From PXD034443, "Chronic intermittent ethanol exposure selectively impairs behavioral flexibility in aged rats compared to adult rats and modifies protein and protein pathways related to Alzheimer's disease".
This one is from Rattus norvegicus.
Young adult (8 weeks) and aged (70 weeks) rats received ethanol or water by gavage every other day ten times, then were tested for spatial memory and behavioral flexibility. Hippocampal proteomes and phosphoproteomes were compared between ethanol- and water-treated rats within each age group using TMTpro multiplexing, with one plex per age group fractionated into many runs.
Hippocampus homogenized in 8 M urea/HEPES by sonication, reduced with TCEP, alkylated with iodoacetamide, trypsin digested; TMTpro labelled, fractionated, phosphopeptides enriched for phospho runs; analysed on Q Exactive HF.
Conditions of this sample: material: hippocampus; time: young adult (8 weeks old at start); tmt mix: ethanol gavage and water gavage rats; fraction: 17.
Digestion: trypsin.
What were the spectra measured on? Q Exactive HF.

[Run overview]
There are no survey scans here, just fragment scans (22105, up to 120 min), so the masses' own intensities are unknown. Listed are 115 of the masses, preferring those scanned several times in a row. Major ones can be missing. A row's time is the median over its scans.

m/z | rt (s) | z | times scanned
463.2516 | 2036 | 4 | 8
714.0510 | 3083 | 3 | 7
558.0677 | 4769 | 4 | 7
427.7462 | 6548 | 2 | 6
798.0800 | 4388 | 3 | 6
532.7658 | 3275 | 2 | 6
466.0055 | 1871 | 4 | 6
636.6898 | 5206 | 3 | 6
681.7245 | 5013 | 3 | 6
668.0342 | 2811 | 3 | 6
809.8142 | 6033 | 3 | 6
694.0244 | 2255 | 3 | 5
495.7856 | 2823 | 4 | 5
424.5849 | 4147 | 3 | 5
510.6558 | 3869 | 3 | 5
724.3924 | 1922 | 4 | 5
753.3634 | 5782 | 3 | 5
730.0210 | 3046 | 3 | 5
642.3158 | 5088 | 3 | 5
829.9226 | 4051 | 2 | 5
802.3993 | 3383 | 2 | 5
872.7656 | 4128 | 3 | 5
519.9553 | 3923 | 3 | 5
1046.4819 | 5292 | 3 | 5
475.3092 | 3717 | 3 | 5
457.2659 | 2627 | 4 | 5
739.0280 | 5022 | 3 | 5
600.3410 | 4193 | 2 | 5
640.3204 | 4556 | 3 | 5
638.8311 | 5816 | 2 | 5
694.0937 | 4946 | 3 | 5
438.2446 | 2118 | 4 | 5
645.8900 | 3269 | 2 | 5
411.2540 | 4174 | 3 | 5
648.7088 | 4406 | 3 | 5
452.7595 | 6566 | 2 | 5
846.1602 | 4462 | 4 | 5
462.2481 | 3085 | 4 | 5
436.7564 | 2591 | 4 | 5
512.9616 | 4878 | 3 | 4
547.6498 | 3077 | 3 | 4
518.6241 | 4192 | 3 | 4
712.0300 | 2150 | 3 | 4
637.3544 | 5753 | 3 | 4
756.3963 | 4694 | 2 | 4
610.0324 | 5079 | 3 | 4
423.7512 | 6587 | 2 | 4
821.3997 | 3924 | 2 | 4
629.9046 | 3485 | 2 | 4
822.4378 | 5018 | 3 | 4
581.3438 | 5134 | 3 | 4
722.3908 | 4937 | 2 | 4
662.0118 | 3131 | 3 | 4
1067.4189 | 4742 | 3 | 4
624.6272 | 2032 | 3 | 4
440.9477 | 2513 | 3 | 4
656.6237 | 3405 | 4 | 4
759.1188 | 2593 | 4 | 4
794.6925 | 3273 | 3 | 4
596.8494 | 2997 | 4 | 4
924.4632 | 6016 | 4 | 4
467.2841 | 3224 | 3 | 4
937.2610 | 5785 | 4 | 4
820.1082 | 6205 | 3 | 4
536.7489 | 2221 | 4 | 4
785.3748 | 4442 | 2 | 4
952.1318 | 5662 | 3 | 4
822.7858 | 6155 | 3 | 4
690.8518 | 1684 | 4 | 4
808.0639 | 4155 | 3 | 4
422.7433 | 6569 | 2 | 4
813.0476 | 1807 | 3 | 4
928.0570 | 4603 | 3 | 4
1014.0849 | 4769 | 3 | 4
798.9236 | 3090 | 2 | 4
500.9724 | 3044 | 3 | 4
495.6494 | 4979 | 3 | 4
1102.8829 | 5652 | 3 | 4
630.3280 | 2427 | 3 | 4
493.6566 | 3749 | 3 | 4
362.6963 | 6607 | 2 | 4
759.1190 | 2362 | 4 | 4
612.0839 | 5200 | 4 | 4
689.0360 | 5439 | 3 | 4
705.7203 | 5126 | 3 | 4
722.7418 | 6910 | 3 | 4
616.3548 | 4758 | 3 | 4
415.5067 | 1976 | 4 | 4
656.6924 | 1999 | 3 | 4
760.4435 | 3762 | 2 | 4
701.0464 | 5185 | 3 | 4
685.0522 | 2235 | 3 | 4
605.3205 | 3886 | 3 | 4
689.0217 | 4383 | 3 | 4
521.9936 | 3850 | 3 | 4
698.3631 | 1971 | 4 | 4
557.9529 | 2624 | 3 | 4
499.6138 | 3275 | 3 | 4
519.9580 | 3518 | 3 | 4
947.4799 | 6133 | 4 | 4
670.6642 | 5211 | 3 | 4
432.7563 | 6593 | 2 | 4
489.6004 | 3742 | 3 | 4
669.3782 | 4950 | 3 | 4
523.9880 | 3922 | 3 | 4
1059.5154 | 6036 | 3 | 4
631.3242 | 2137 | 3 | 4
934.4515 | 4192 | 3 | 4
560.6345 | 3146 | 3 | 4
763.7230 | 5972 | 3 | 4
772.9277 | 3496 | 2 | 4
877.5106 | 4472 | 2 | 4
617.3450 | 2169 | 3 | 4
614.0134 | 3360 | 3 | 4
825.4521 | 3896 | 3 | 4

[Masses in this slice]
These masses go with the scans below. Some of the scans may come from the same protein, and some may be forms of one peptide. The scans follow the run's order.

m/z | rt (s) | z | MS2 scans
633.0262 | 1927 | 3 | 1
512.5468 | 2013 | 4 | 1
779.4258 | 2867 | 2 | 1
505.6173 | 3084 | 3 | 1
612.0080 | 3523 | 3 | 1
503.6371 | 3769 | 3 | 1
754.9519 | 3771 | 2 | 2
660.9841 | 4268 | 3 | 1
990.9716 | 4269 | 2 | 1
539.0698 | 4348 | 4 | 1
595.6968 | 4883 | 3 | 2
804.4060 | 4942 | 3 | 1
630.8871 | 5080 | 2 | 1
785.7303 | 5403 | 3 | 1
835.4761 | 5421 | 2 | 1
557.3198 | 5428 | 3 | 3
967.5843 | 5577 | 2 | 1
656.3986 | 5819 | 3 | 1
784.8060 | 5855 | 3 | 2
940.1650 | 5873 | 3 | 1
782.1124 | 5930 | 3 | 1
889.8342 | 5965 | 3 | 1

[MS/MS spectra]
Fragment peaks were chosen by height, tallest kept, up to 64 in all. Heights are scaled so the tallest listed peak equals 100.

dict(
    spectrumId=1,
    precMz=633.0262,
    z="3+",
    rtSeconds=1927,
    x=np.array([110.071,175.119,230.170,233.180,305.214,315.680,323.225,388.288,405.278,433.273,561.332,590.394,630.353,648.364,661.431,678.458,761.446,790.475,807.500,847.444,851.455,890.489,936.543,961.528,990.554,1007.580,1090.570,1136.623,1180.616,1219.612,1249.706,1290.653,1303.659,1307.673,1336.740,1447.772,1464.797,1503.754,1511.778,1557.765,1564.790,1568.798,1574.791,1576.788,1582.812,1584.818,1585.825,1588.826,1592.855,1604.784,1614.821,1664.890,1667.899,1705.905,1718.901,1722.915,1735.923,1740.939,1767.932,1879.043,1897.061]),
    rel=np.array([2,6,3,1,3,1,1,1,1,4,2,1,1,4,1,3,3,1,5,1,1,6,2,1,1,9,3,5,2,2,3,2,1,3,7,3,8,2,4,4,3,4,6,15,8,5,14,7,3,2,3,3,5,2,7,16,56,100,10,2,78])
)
Peak assignments:
175.119  y1+
678.458  y3+
807.500  y4+
936.543  y5+
1007.580  y6+
1136.623  y7+
1249.706  y8+
1336.740  y9+
1464.797  y10+
433.273  b1+
561.332  b2+
648.364  b3+
761.446  b4+
890.489  b5+
961.528  b6+
1090.570  b7+
1219.612  b8+
1290.653  b9+
590.394  y2-NH3+
661.431  y3-NH3+
790.475  y4-NH3+
990.554  y6-NH3+
1447.772  y10-NH3+
630.353  b3-H2O+
405.278  a1+
1897.061  precursor+
305.214  cleaved tag
Peptide: [TMTpro]-QQSLEAEEAK[TMTpro]R
Confidence in the match: high

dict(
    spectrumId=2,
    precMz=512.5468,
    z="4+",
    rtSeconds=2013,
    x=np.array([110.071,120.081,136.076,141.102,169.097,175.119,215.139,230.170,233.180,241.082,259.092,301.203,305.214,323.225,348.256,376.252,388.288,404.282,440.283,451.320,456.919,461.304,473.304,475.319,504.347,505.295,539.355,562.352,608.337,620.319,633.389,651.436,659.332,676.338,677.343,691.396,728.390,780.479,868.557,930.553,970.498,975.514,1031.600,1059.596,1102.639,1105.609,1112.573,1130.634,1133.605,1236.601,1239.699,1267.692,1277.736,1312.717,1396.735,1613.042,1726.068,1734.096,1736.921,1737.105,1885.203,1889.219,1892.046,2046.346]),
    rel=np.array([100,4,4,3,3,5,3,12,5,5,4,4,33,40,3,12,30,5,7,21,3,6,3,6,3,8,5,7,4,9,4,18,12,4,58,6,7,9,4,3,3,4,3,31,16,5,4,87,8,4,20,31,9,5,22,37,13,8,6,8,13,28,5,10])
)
Peak assignments: nothing assigned
Peptide: none found

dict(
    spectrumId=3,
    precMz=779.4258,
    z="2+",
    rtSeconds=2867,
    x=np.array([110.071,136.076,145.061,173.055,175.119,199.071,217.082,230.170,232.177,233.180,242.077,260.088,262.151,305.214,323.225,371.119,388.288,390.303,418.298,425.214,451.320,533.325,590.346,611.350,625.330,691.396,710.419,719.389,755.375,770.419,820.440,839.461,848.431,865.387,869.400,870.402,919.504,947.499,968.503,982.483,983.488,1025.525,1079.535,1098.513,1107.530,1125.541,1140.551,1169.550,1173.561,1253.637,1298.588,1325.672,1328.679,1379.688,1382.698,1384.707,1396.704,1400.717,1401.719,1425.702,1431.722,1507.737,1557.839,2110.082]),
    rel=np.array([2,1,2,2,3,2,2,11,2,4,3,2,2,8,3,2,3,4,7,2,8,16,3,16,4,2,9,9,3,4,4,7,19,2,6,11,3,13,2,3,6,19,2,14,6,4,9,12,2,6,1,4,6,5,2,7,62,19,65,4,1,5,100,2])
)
Peak assignments:
451.320  y1+
611.350  y2+
710.419  y3+
839.461  y4+
968.503  y5+
1025.525  y6+
1140.551  y7+
418.298  b1+
533.325  b2+
590.346  b3+
719.389  b4+
848.431  b5+
947.499  b6+
1107.530  b7+
390.303  a1+
691.396  a4+
820.440  a5+
919.504  a6+
1079.535  a7+
770.419  precursor-H2O++
1557.839  precursor+
305.214  cleaved tag
Peptide: [TMTpro]-LDGEEVC[Carbamidomethyl]K[TMTpro]
Confidence in the match: high

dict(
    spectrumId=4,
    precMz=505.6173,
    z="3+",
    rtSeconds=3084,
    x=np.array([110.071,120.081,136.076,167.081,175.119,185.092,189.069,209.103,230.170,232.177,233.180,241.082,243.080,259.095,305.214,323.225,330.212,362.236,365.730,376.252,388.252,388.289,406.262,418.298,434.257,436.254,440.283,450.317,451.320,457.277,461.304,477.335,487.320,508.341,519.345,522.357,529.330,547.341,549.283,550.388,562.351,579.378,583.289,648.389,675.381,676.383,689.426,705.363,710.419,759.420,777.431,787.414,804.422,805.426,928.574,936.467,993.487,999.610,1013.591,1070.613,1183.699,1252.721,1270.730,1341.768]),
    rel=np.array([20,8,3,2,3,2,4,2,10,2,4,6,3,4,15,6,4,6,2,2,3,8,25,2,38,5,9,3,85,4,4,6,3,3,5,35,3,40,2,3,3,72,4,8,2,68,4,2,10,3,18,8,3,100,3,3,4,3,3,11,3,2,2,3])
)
Peak assignments:
451.320  y1+
522.357  y2+
579.378  y3+
710.419  y4+
434.257  b1+
547.341  b2+
676.383  b3+
805.426  b4+
936.467  b5+
993.487  b6+
562.351  y3-NH3+
529.330  b2-H2O+
787.414  b4-H2O+
406.262  a1+
519.345  a2+
648.389  a3+
777.431  a4+
189.069  MG internal
241.082  EE-H2O internal
259.095  EE internal
305.214  cleaved tag
Peptide: [TMTpro]-ELEEMGAK[TMTpro]
Confidence in the match: high

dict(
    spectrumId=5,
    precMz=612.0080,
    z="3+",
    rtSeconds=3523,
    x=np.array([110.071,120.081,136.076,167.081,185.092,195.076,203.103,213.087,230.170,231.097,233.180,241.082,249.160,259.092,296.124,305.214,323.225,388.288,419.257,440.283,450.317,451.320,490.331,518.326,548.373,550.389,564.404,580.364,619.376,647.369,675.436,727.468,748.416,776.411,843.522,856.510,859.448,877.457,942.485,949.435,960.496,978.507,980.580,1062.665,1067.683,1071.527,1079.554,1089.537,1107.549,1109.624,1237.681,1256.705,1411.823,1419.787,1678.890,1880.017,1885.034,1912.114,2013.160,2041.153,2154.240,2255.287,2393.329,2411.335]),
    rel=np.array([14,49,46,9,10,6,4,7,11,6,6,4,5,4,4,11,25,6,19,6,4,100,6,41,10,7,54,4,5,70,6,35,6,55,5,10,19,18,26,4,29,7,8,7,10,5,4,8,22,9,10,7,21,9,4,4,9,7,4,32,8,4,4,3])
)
Peak assignments:
451.320  y1+
564.404  y2+
727.468  y3+
856.510  y4+
419.257  b1+
518.326  b2+
647.369  b3+
776.411  b4+
877.457  b5+
978.507  b6+
1107.549  b7+
859.448  b5-H2O+
960.496  b6-H2O+
1089.537  b7-H2O+
490.331  a2+
619.376  a3+
748.416  a4+
1079.554  a7+
185.092  TT-H2O internal
203.103  TT internal
213.087  ET-H2O internal
231.097  ET internal
241.082  EE-H2O internal
259.092  EE internal
136.076  immonium Y
305.214  cleaved tag
Peptide: [TMTpro]-NVEETTEYLK[TMTpro]
Confidence in the match: high

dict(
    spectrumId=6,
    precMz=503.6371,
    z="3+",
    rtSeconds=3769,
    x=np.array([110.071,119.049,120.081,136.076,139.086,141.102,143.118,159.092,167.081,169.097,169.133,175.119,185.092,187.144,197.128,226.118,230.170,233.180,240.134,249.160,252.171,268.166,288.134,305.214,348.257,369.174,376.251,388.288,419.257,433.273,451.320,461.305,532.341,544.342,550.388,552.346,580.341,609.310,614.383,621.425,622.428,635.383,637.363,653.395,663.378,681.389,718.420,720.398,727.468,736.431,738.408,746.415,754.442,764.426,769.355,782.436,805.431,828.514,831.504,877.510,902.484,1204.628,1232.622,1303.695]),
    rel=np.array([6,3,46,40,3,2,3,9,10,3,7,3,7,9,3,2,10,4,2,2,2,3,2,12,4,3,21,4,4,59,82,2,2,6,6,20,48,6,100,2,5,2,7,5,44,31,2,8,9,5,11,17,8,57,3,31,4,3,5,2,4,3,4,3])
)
Peak assignments:
451.320  y1+
614.383  y2+
727.468  y3+
828.514  y4+
376.251  b1+
433.273  b2+
580.341  b3+
681.389  b4+
782.436  b5+
663.378  b4-H2O+
764.426  b5-H2O+
877.510  b6-H2O+
348.257  a1+
552.346  a3+
653.395  a4+
754.442  a5+
120.081  immonium F
136.076  immonium Y
305.214  cleaved tag
Peptide: [TMTpro]-AGFTTIYK[TMTpro]
Confidence in the match: high

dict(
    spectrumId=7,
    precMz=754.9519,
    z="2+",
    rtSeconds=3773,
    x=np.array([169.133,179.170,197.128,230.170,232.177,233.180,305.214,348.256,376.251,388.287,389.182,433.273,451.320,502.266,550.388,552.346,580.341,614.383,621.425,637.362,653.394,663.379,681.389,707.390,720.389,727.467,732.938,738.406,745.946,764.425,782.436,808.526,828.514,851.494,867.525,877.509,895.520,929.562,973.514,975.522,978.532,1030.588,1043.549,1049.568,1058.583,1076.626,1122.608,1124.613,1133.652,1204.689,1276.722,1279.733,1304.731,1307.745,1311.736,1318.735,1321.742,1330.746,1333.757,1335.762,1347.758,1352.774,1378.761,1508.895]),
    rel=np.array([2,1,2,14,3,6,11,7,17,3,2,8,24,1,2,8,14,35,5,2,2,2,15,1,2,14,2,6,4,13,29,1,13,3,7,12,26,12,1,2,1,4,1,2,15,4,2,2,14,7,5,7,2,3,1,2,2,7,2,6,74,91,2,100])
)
Same neutral mass as scan 6, at another charge and at about the same time. Shared peaks include that scan's b2+, b3+, b4+, b5+, y1+, y2+, y3+ and y4+.
Peak assignments:
451.320  y1+
614.383  y2+
727.467  y3+
828.514  y4+
929.562  y5+
1076.626  y6+
1133.652  y7+
376.251  b1+
433.273  b2+
580.341  b3+
681.389  b4+
782.436  b5+
895.520  b6+
1058.583  b7+
663.379  b4-H2O+
764.425  b5-H2O+
877.509  b6-H2O+
348.256  a1+
552.346  a3+
653.394  a4+
867.525  a6+
1030.588  a7+
745.946  precursor-H2O++
1508.895  precursor+
305.214  cleaved tag
Peptide: [TMTpro]-AGFTTIYK[TMTpro]
Confidence in the match: high

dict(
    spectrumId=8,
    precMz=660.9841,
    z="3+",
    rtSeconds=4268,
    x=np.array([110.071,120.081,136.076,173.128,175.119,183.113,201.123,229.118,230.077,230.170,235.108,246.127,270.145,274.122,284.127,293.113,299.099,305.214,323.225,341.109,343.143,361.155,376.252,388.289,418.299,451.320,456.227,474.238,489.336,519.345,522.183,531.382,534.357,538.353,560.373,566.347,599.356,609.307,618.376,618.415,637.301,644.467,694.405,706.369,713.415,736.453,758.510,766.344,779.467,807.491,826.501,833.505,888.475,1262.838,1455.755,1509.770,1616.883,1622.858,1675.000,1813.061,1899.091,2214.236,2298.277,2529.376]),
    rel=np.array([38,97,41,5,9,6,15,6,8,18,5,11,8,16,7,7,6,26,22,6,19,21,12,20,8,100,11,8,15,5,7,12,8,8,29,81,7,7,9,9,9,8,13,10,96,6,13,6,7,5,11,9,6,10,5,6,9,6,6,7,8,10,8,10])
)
Peak assignments:
451.320  y1+
566.347  y2+
713.415  y3+
826.501  y4+
274.122  b2+
361.155  b3+
474.238  b4+
637.301  b5+
766.344  b6+
343.143  b3-H2O+
456.227  b4-H2O+
246.127  a2+
609.307  a5+
173.128  SL-CO internal
183.113  SL-H2O internal
201.123  SL internal
230.077  ND internal
293.113  YE internal
522.183  YEND internal
120.081  immonium F
136.076  immonium Y
305.214  cleaved tag
Peptide: LC[Carbamidomethyl]SLYENDC[Carbamidomethyl]IFDK[TMTpro]
Confidence in the match: high

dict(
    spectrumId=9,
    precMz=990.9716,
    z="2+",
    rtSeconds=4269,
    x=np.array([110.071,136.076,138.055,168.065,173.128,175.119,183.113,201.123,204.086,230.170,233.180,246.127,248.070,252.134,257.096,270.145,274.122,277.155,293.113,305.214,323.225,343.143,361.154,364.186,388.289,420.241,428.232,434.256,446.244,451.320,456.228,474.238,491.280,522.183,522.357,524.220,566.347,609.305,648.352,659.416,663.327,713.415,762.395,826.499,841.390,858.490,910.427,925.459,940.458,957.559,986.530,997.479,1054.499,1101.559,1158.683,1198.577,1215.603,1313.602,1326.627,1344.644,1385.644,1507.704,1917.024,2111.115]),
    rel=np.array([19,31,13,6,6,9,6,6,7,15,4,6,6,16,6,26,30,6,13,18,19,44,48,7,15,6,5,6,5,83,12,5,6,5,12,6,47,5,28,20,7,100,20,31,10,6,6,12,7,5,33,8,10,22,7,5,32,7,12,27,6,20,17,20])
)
Same neutral mass as scan 8, in a different charge state and at about the same time. Recurring here: that scan's b2+, b3+, b4+, y1+, y2+, y3+ and y4+.
Peak assignments:
451.320  y1+
566.347  y2+
713.415  y3+
826.499  y4+
986.530  y5+
1101.559  y6+
1215.603  y7+
1344.644  y8+
1507.704  y9+
274.122  b2+
361.154  b3+
474.238  b4+
1198.577  y7-NH3+
1326.627  y8-H2O+
343.143  b3-H2O+
456.228  b4-H2O+
246.127  a2+
446.244  a4+
173.128  SL-CO internal
183.113  SL-H2O internal
201.123  SL internal
248.070  C[Carbamidomethyl]S internal
277.155  LY internal
293.113  YE internal
364.186  SLY internal
522.183  YEND internal
524.220  C[Carbamidomethyl]SLY internal
136.076  immonium Y
305.214  cleaved tag
Peptide: LC[Carbamidomethyl]SLYENDC[Carbamidomethyl]IFDK[TMTpro]
Confidence in the match: high

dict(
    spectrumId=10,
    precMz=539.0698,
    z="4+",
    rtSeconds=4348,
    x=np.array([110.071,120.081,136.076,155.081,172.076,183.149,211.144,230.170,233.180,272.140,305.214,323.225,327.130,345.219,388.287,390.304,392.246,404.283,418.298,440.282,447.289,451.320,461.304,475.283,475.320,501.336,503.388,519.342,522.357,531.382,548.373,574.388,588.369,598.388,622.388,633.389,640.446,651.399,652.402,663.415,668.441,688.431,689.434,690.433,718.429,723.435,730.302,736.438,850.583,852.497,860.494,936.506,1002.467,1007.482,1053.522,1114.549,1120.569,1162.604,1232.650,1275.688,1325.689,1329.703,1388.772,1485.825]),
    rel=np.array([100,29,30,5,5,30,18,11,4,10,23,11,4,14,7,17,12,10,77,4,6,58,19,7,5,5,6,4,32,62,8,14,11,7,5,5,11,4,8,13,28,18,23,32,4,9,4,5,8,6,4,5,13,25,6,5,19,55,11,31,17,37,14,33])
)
Peak assignments:
451.320  y1+
598.388  y2+
1162.604  y7+
1275.688  y8+
1388.772  y9+
1485.825  y10+
418.298  b1+
531.382  b2+
668.441  b3+
390.304  a1+
503.388  a2+
640.446  a3+
718.429  precursor+++
183.149  PI-CO internal
211.144  PI internal
110.071  immonium H
120.081  immonium F
305.214  cleaved tag
Peptide: [TMTpro]-LLHPIIPEQSTFK[TMTpro] + a sodium ion in place of a proton (+21.982 Da) (site open)
Confidence in the match: fairly high

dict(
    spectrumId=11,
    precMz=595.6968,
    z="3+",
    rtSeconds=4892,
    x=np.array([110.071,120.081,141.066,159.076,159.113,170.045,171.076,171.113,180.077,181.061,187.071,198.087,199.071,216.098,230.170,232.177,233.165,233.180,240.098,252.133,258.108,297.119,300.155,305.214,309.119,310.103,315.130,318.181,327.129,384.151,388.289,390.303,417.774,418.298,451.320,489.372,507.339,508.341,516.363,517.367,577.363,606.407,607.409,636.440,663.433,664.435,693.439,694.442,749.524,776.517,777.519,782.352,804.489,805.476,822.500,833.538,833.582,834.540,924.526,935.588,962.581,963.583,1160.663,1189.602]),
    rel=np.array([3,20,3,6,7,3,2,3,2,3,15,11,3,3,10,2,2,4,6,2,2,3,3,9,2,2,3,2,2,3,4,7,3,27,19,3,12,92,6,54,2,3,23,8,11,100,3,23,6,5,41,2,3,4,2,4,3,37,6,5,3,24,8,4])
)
Peak assignments:
451.320  y1+
508.341  y2+
607.409  y3+
694.442  y4+
822.500  y5+
418.298  b1+
517.367  b2+
664.435  b3+
777.519  b4+
834.540  b5+
963.583  b6+
804.489  y5-H2O+
805.476  y5-NH3+
1160.663  b8-H2O+
390.303  a1+
489.372  a2+
636.440  a3+
749.524  a4+
935.588  a6+
159.076  GE-CO internal
171.113  LG internal
187.071  GE internal
198.087  QS-H2O internal
216.098  QS internal
240.098  EQ-H2O internal
258.108  EQ internal
297.119  GEQ-H2O internal
300.155  LGE internal
315.130  GEQ internal
318.181  FLG internal
120.081  immonium F
305.214  cleaved tag
Peptide: [TMTpro]-LVFLGEQSVGK[TMTpro]
Confidence in the match: high

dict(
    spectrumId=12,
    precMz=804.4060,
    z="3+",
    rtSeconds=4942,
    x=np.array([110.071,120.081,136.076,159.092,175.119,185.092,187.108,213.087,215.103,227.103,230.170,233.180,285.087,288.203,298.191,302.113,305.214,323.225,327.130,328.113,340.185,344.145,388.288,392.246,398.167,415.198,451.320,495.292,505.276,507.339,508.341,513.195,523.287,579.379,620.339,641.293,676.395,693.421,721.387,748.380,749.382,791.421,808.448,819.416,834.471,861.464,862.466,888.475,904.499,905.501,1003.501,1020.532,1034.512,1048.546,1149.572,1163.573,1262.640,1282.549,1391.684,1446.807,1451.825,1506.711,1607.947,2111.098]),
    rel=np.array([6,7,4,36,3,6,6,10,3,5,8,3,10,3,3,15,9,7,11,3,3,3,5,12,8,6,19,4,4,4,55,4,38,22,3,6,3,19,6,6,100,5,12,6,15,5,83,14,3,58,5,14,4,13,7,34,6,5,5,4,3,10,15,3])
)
Peak assignments:
451.320  y1+
508.341  y2+
579.379  y3+
693.421  y4+
808.448  y5+
905.501  y6+
1020.532  y7+
1149.572  y8+
392.246  b1+
523.287  b2+
620.339  b3+
749.382  b4+
862.466  b5+
1048.546  b6+
1163.573  b7+
1262.640  b8+
1391.684  b9+
1506.711  b10+
676.395  y4-NH3+
791.421  y5-NH3+
888.475  y6-NH3+
1003.501  y7-NH3+
505.276  b2-H2O+
495.292  a2+
721.387  a4+
834.471  a5+
185.092  DP-CO internal
187.108  DV-CO internal
213.087  DP internal
215.103  DV internal
227.103  PE internal
302.113  WD internal
327.130  PDN internal
328.113  DPD internal
340.185  PEI internal
344.145  DVE internal
398.167  PDNA internal
415.198  IWD internal
641.293  PEIWD internal
159.092  immonium W
305.214  cleaved tag
Peptide: [TMTpro]-SMPEIWDVEDPDNAGK[TMTpro]
Confidence in the match: high

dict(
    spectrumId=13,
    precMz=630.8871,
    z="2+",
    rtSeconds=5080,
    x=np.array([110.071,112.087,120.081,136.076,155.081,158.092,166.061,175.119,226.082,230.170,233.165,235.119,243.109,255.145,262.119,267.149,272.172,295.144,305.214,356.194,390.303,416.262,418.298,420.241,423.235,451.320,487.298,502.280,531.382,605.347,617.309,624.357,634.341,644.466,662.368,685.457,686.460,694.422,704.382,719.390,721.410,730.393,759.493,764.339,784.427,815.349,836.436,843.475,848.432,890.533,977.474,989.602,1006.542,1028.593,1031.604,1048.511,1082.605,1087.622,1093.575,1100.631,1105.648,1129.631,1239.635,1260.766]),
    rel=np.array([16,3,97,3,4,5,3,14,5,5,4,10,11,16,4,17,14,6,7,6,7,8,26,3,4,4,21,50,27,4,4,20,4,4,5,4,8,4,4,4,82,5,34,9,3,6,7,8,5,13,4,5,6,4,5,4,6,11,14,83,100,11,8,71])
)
Peak assignments:
175.119  y1+
272.172  y2+
502.280  y4+
617.309  y5+
730.393  y6+
843.475  y7+
418.298  b1+
531.382  b2+
644.466  b3+
759.493  b4+
890.533  b5+
989.602  b6+
158.092  y1-NH3+
255.145  y2-NH3+
390.303  a1+
1260.766  precursor+
112.087  immonium R-NH3
305.214  cleaved tag
Peptide: [TMTpro]-LLIDMVPR
Confidence in the match: high

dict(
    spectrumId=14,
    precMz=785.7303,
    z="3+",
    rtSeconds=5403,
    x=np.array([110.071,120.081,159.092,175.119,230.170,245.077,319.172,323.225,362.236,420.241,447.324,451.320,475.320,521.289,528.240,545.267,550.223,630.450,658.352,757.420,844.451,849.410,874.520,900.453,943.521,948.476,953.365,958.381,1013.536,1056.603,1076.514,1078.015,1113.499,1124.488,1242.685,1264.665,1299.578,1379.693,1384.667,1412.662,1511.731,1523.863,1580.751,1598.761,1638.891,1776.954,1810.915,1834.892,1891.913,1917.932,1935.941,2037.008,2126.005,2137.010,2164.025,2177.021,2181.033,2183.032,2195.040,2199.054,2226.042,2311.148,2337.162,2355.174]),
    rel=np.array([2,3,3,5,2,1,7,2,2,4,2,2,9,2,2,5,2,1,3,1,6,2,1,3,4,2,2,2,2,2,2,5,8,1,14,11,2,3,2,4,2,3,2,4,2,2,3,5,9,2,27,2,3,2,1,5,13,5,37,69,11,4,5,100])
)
Peak assignments:
175.119  y1+
319.172  y3+
545.267  y5+
658.352  y6+
757.420  y7+
844.451  y8+
943.521  y9+
1056.603  y10+
1242.685  y11+
1379.693  y12+
1834.892  y16+
1935.941  y17+
420.241  b1+
521.289  b2+
1113.499  b7+
1299.578  b8+
1412.662  b9+
1511.731  b10+
1598.761  b11+
1810.915  b13+
2037.008  b15+
528.240  y5-NH3+
1917.932  y17-H2O+
1580.751  b11-H2O+
2164.025  b17-NH3+
1384.667  a9+
2355.174  precursor+
159.092  immonium W
Peptide: [TMTpro]-DTPTQEDWLVSVLPEGSR + a sodium ion in place of a proton (+21.982 Da) (site open)
Confidence in the match: fairly high

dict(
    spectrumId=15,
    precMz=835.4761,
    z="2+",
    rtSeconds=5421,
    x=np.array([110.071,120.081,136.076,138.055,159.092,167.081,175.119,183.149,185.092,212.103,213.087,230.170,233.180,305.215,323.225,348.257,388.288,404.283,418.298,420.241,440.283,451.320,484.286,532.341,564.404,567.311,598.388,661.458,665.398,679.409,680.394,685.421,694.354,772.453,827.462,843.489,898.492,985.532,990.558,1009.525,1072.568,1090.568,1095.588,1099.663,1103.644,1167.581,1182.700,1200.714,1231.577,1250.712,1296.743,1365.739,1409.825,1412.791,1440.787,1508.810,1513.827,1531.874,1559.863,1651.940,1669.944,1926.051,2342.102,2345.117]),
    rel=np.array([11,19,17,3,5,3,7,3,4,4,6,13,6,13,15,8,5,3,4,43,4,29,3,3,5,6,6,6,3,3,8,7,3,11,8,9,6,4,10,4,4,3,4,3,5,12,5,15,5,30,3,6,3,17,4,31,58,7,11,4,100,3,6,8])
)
Peak assignments:
451.320  y1+
598.388  y2+
685.421  y3+
772.453  y4+
843.489  y5+
990.558  y6+
1103.644  y7+
1250.712  y8+
420.241  b1+
567.311  b2+
680.394  b3+
827.462  b4+
898.492  b5+
985.532  b6+
1072.568  b7+
1669.944  precursor+
120.081  immonium F
305.215  cleaved tag
Peptide: [TMTpro]-N[Deamidated]FLFASSFK[TMTpro]
Confidence in the match: high

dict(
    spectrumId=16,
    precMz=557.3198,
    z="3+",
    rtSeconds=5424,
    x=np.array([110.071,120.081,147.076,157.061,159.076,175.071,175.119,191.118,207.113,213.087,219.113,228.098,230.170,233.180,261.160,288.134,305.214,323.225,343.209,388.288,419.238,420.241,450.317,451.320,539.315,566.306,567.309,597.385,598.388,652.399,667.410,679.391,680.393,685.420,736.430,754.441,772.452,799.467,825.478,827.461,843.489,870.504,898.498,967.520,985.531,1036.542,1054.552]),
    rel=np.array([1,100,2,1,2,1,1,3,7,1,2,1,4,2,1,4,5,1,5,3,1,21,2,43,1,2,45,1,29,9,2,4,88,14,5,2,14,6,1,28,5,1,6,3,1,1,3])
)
The same neutral mass as scan 15, at another charge and at about the same time. Shared peaks include scan 15's b4+, b5+, b6+, y1+, y2+, y3+, y4+ and y5+.
Peak assignments:
451.320  y1+
598.388  y2+
685.420  y3+
772.452  y4+
843.489  y5+
420.241  b1+
567.309  b2+
680.393  b3+
827.461  b4+
898.498  b5+
985.531  b6+
667.410  y3-H2O+
754.441  y4-H2O+
825.478  y5-H2O+
967.520  b6-H2O+
1054.552  b7-H2O+
539.315  a2+
652.399  a3+
799.467  a4+
870.504  a5+
147.076  SS-CO internal
157.061  SS-H2O internal
159.076  AS internal
175.071  SS internal
191.118  FA-CO internal
219.113  FA internal
261.160  FL internal
120.081  immonium F
305.214  cleaved tag
Peptide: [TMTpro]-N[Deamidated]FLFASSFK[TMTpro]
Confidence in the match: high

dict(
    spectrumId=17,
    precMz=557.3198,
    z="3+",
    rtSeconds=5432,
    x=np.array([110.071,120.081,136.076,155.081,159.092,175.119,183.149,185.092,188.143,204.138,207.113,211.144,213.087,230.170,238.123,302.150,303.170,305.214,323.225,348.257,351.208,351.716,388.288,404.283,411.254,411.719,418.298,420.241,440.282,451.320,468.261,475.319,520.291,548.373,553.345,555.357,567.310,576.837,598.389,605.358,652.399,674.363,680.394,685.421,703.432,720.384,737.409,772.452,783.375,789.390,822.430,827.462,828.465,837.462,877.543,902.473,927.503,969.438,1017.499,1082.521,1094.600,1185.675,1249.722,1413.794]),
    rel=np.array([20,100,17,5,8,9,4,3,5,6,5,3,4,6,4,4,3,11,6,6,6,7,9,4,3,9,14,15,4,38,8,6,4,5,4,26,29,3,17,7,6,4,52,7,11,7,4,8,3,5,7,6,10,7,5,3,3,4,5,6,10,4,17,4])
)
Same precursor as scan 16 and at about the same time. The peaks in common include that scan's b1+, b2+, b3+, b4+, y1+, y2+, y3+ and y4+.
Peak assignments:
451.320  y1+
598.389  y2+
685.421  y3+
772.452  y4+
420.241  b1+
567.310  b2+
680.394  b3+
827.462  b4+
652.399  a3+
120.081  immonium F
305.214  cleaved tag
Peptide: [TMTpro]-N[Deamidated]FLFASSFK[TMTpro]
Confidence in the match: high

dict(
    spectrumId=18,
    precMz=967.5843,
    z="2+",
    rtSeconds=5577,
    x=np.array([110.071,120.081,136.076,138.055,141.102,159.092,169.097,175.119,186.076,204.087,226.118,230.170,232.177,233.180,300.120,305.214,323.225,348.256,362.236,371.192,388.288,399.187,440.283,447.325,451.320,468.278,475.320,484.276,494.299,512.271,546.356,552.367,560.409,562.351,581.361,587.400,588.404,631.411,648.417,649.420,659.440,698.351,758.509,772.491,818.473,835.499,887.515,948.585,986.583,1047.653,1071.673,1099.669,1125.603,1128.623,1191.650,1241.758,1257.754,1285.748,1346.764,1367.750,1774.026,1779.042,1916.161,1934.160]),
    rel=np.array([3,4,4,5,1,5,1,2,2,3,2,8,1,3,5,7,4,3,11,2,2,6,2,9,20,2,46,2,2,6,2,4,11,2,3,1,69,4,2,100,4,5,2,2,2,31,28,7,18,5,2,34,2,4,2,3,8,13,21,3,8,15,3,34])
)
Peak assignments:
451.320  y1+
552.367  y2+
649.420  y3+
835.499  y4+
948.585  y5+
1047.653  y6+
1346.764  y9+
362.236  b1+
475.320  b2+
588.404  b3+
772.491  b5+
887.515  b6+
986.583  b7+
1099.669  b8+
1285.748  b9+
631.411  y3-H2O+
818.473  y4-NH3+
447.325  a2+
560.409  a3+
1071.673  a8+
1257.754  a9+
1934.160  precursor+
300.120  PSD internal
399.187  PSDV internal
512.271  PSDVL internal
698.351  PSDVLW internal
159.092  immonium W
305.214  cleaved tag
Peptide: [TMTpro]-GLIPSDVLWPTK[TMTpro]
Confidence in the match: high

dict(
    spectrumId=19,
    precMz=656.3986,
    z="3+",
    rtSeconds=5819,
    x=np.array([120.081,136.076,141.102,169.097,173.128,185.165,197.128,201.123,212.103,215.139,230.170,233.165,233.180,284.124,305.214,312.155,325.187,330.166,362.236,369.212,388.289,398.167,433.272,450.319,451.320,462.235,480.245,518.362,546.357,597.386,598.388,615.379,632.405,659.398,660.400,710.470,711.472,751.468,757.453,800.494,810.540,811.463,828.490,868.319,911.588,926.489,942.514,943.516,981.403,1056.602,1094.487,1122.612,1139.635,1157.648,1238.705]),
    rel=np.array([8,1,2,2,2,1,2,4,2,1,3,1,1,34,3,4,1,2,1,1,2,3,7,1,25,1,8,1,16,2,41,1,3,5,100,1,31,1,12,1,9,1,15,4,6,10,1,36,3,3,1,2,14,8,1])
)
Peak assignments:
451.320  y1+
598.388  y2+
711.472  y3+
810.540  y4+
911.588  y5+
362.236  b1+
433.272  b2+
546.357  b3+
660.400  b4+
757.453  b5+
828.490  b6+
943.516  b7+
1056.602  b8+
1157.648  b9+
811.463  b6-NH3+
926.489  b7-NH3+
1139.635  b9-H2O+
1238.705  b10-H2O+
518.362  a3+
632.405  a4+
800.494  a6+
141.102  PA-CO internal
169.097  PA internal
173.128  TV-CO internal
197.128  IT-H2O internal
201.123  TV internal
212.103  NP internal
215.139  IT internal
284.124  PAD internal
312.155  DIT-H2O internal
325.187  LNP internal
330.166  DIT internal
398.167  NPAD internal
120.081  immonium F
305.214  cleaved tag
Peptide: [TMTpro]-GALNPADITVLFK[TMTpro]
Confidence in the match: high

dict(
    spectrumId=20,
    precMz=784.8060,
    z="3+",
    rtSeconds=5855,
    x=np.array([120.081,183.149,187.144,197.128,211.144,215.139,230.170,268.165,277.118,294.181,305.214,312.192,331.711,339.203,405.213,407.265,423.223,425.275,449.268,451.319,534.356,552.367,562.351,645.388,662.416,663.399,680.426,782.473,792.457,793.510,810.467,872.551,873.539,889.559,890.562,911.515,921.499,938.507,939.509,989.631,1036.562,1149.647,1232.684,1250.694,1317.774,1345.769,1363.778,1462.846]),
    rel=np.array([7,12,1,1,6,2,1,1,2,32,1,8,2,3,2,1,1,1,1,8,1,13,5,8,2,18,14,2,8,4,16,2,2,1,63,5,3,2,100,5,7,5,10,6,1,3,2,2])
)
Peak assignments:
451.319  y1+
552.367  y2+
680.426  y3+
793.510  y4+
890.562  y5+
989.631  y6+
449.268  b2+
562.351  b3+
663.399  b4+
810.467  b5+
939.509  b6+
1036.562  b7+
1149.647  b8+
1250.694  b9+
1363.778  b10+
1462.846  b11+
662.416  y3-H2O+
331.711  y3-H2O++
872.551  y5-H2O+
873.539  y5-NH3+
645.388  b4-H2O+
792.457  b5-H2O+
921.499  b6-H2O+
1232.684  b9-H2O+
1345.769  b10-H2O+
534.356  a3+
782.473  a5+
911.515  a6+
183.149  PL-CO internal
187.144  LT-CO internal
197.128  VP internal
211.144  PL internal
215.139  LT internal
277.118  FE internal
294.181  PLT-H2O internal
312.192  PLT internal
339.203  PIQ internal
425.275  PLTL internal
120.081  immonium F
305.214  cleaved tag
Peptide: [TMTpro]-GSLTFEPLTLVPIQTK[TMTpro]
Confidence in the match: high

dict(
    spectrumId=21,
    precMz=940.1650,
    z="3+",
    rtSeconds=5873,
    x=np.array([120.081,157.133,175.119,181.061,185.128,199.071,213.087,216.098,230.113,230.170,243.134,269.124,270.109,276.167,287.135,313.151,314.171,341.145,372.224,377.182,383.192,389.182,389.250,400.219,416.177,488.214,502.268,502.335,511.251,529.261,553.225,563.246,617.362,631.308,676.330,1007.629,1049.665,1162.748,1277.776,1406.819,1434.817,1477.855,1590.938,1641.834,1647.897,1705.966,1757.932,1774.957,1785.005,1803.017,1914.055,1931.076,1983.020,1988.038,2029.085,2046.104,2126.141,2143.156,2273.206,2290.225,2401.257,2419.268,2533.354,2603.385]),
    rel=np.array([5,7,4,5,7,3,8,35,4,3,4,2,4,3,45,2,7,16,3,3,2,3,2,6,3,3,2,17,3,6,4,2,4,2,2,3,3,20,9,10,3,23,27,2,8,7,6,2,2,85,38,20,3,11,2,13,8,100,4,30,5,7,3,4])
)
Peak assignments:
175.119  y1+
276.167  y2+
389.250  y3+
502.335  y4+
617.362  y5+
1049.665  y6+
1162.748  y7+
1277.776  y8+
1406.819  y9+
1477.855  y10+
1590.938  y11+
1705.966  y12+
1803.017  y13+
1931.076  y14+
2046.104  y15+
2143.156  y16+
2290.225  y17+
2419.268  y18+
2603.385  y20+
216.098  b2+
287.135  b3+
400.219  b4+
529.261  b5+
676.330  b6+
372.224  y3-NH3+
1785.005  y13-H2O+
1914.055  y14-NH3+
2029.085  y15-NH3+
2126.141  y16-NH3+
2273.206  y17-NH3+
2401.257  y18-H2O+
199.071  b2-NH3+
269.124  b3-H2O+
270.109  b3-NH3+
383.192  b4-NH3+
511.251  b5-H2O+
157.133  AL-CO internal
185.128  AL internal
213.087  PD internal
243.134  LE internal
314.171  ALE internal
341.145  PDQ internal
488.214  FPDQ internal
553.225  PDQPD internal
120.081  immonium F
Peptide: SQALEFPDQPDIAEDLK[TMTpro]DLITR
Confidence in the match: high

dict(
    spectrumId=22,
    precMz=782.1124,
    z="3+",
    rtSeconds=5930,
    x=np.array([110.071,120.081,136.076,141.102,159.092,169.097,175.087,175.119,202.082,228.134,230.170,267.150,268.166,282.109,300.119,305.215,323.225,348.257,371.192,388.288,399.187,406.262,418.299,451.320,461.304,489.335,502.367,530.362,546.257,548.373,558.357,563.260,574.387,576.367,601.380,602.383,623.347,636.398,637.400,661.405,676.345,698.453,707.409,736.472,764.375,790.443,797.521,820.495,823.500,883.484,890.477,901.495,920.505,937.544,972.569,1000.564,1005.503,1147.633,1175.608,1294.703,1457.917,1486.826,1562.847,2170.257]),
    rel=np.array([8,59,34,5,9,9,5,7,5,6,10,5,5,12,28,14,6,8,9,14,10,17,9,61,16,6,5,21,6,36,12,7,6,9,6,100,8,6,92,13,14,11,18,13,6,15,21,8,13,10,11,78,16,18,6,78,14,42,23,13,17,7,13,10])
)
Peak assignments:
451.320  y1+
637.400  y2+
736.472  y3+
823.500  y4+
937.544  y5+
406.262  b1+
602.383  b3+
901.495  b6+
1000.564  b7+
1147.633  b8+
1294.703  b9+
883.484  b6-H2O+
574.387  a3+
972.569  a7+
202.082  NS internal
228.134  IN internal
282.109  PSD-H2O internal
300.119  PSD internal
399.187  VPSD internal
546.257  PSDVF internal
120.081  immonium F
159.092  immonium W
305.215  cleaved tag
Peptide: [TMTpro]-TPVPSDVFFINSVWK[TMTpro]
Confidence in the match: high

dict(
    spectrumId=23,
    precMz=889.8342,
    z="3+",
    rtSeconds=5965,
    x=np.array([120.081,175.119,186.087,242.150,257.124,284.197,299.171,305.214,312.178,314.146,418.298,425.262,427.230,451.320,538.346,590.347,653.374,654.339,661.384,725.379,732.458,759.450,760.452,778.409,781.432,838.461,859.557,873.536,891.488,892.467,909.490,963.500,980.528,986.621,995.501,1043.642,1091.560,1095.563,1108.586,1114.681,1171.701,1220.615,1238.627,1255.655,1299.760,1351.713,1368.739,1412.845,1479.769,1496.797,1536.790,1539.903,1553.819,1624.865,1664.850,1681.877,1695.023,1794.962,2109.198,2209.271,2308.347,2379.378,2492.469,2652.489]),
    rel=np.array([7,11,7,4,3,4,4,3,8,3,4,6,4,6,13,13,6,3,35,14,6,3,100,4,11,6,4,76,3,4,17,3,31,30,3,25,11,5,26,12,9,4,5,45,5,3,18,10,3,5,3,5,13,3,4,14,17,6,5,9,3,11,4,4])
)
Peak assignments:
175.119  y1+
312.178  y2+
425.262  y3+
538.346  y4+
653.374  y5+
781.432  y6+
909.490  y7+
980.528  y8+
1108.586  y9+
1255.655  y10+
1368.739  y11+
1496.797  y12+
1553.819  y13+
1624.865  y14+
1681.877  y15+
1794.962  y16+
418.298  b1+
590.347  b3+
661.384  b4+
760.452  b5+
873.536  b6+
986.621  b7+
1043.642  b8+
1114.681  b9+
1171.701  b10+
1299.760  b11+
1412.845  b12+
891.488  y7-H2O+
892.467  y7-NH3+
963.500  y8-NH3+
1091.560  y9-NH3+
1238.627  y10-NH3+
1351.713  y11-NH3+
1479.769  y12-NH3+
1536.790  y13-NH3+
1664.850  y15-NH3+
732.458  a5+
186.087  GQ internal
242.150  QL internal
257.124  QQ internal
284.197  AVI internal
299.171  GQL internal
314.146  GAGQ internal
120.081  immonium F
305.214  cleaved tag
Peptide: [TMTpro]-LGDAVILGAGQLFQAQQDLLHR
Confidence in the match: high

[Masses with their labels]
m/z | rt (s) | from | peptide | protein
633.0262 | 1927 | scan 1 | [TMTpro]-QQSLEAEEAK[TMTpro]R | Dbn1
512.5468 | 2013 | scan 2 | unknown | -
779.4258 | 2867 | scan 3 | [TMTpro]-LDGEEVC[Carbamidomethyl]K[TMTpro] | Dbn1
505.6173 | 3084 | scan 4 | [TMTpro]-ELEEMGAK[TMTpro] | Agtpbp1
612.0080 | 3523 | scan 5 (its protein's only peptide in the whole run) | [TMTpro]-NVEETTEYLK[TMTpro] | Utrn (rests on one peptide)
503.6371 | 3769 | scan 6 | [TMTpro]-AGFTTIYK[TMTpro] | Lgi1
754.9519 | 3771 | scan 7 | [TMTpro]-AGFTTIYK[TMTpro] | Lgi1
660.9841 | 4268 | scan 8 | LC[Carbamidomethyl]SLYENDC[Carbamidomethyl]IFDK[TMTpro] | Ppp2r2a (or a close relative)
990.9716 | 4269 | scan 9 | LC[Carbamidomethyl]SLYENDC[Carbamidomethyl]IFDK[TMTpro] | Ppp2r2a (or a close relative)
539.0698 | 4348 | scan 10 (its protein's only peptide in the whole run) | [TMTpro]-LLHPIIPEQSTFK[TMTpro] with a sodium ion in place of a proton (+21.982 Da); the site is not settled | Sugt1 (rests on one peptide)
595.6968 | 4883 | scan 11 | [TMTpro]-LVFLGEQSVGK[TMTpro] | Rab6a
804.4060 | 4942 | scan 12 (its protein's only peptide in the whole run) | [TMTpro]-SMPEIWDVEDPDNAGK[TMTpro] | Dpy19l1 (rests on one peptide)
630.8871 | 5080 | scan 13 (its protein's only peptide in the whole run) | [TMTpro]-LLIDMVPR | Tmem163 (rests on one peptide)
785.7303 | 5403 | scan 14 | [TMTpro]-DTPTQEDWLVSVLPEGSR, carrying a sodium ion in place of a proton (+21.982 Da) at an undetermined site | Xpnpep1
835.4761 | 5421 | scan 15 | [TMTpro]-N[Deamidated]FLFASSFK[TMTpro] | Lgi1
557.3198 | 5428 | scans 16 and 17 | [TMTpro]-N[Deamidated]FLFASSFK[TMTpro] | Lgi1
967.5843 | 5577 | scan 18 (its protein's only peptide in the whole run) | [TMTpro]-GLIPSDVLWPTK[TMTpro] | Pikfyve (rests on one peptide)
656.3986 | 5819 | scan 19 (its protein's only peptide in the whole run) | [TMTpro]-GALNPADITVLFK[TMTpro] | Nelfcd (rests on one peptide)
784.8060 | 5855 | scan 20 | [TMTpro]-GSLTFEPLTLVPIQTK[TMTpro] | Xpnpep1
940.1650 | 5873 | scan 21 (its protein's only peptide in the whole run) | SQALEFPDQPDIAEDLK[TMTpro]DLITR | Camkk2 (rests on one peptide)
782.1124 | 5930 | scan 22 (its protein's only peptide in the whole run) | [TMTpro]-TPVPSDVFFINSVWK[TMTpro] | Csmd1 (rests on one peptide)
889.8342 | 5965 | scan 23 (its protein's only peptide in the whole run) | [TMTpro]-LGDAVILGAGQLFQAQQDLLHR | Nup160 (rests on one peptide)

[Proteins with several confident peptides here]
- Scans 1 and 3: 2 peptides of Drebrin (Dbn1, Q07266). These scans cover residues 239-249 and 430-437 of its 707 residues.
- Scans 6, 7, 15, 16 and 17: 2 peptides of Leucine-rich glioma-inactivated protein 1 (Lgi1, Q8K4Y5). These scans cover residues 354-361 and 534-542 of its 557 residues.
- Scans 14 and 20: 2 peptides of Xaa-Pro aminopeptidase 1 (Xpnpep1, O54975). These scans cover residues 99-116 and 555-570 of its 623 residues.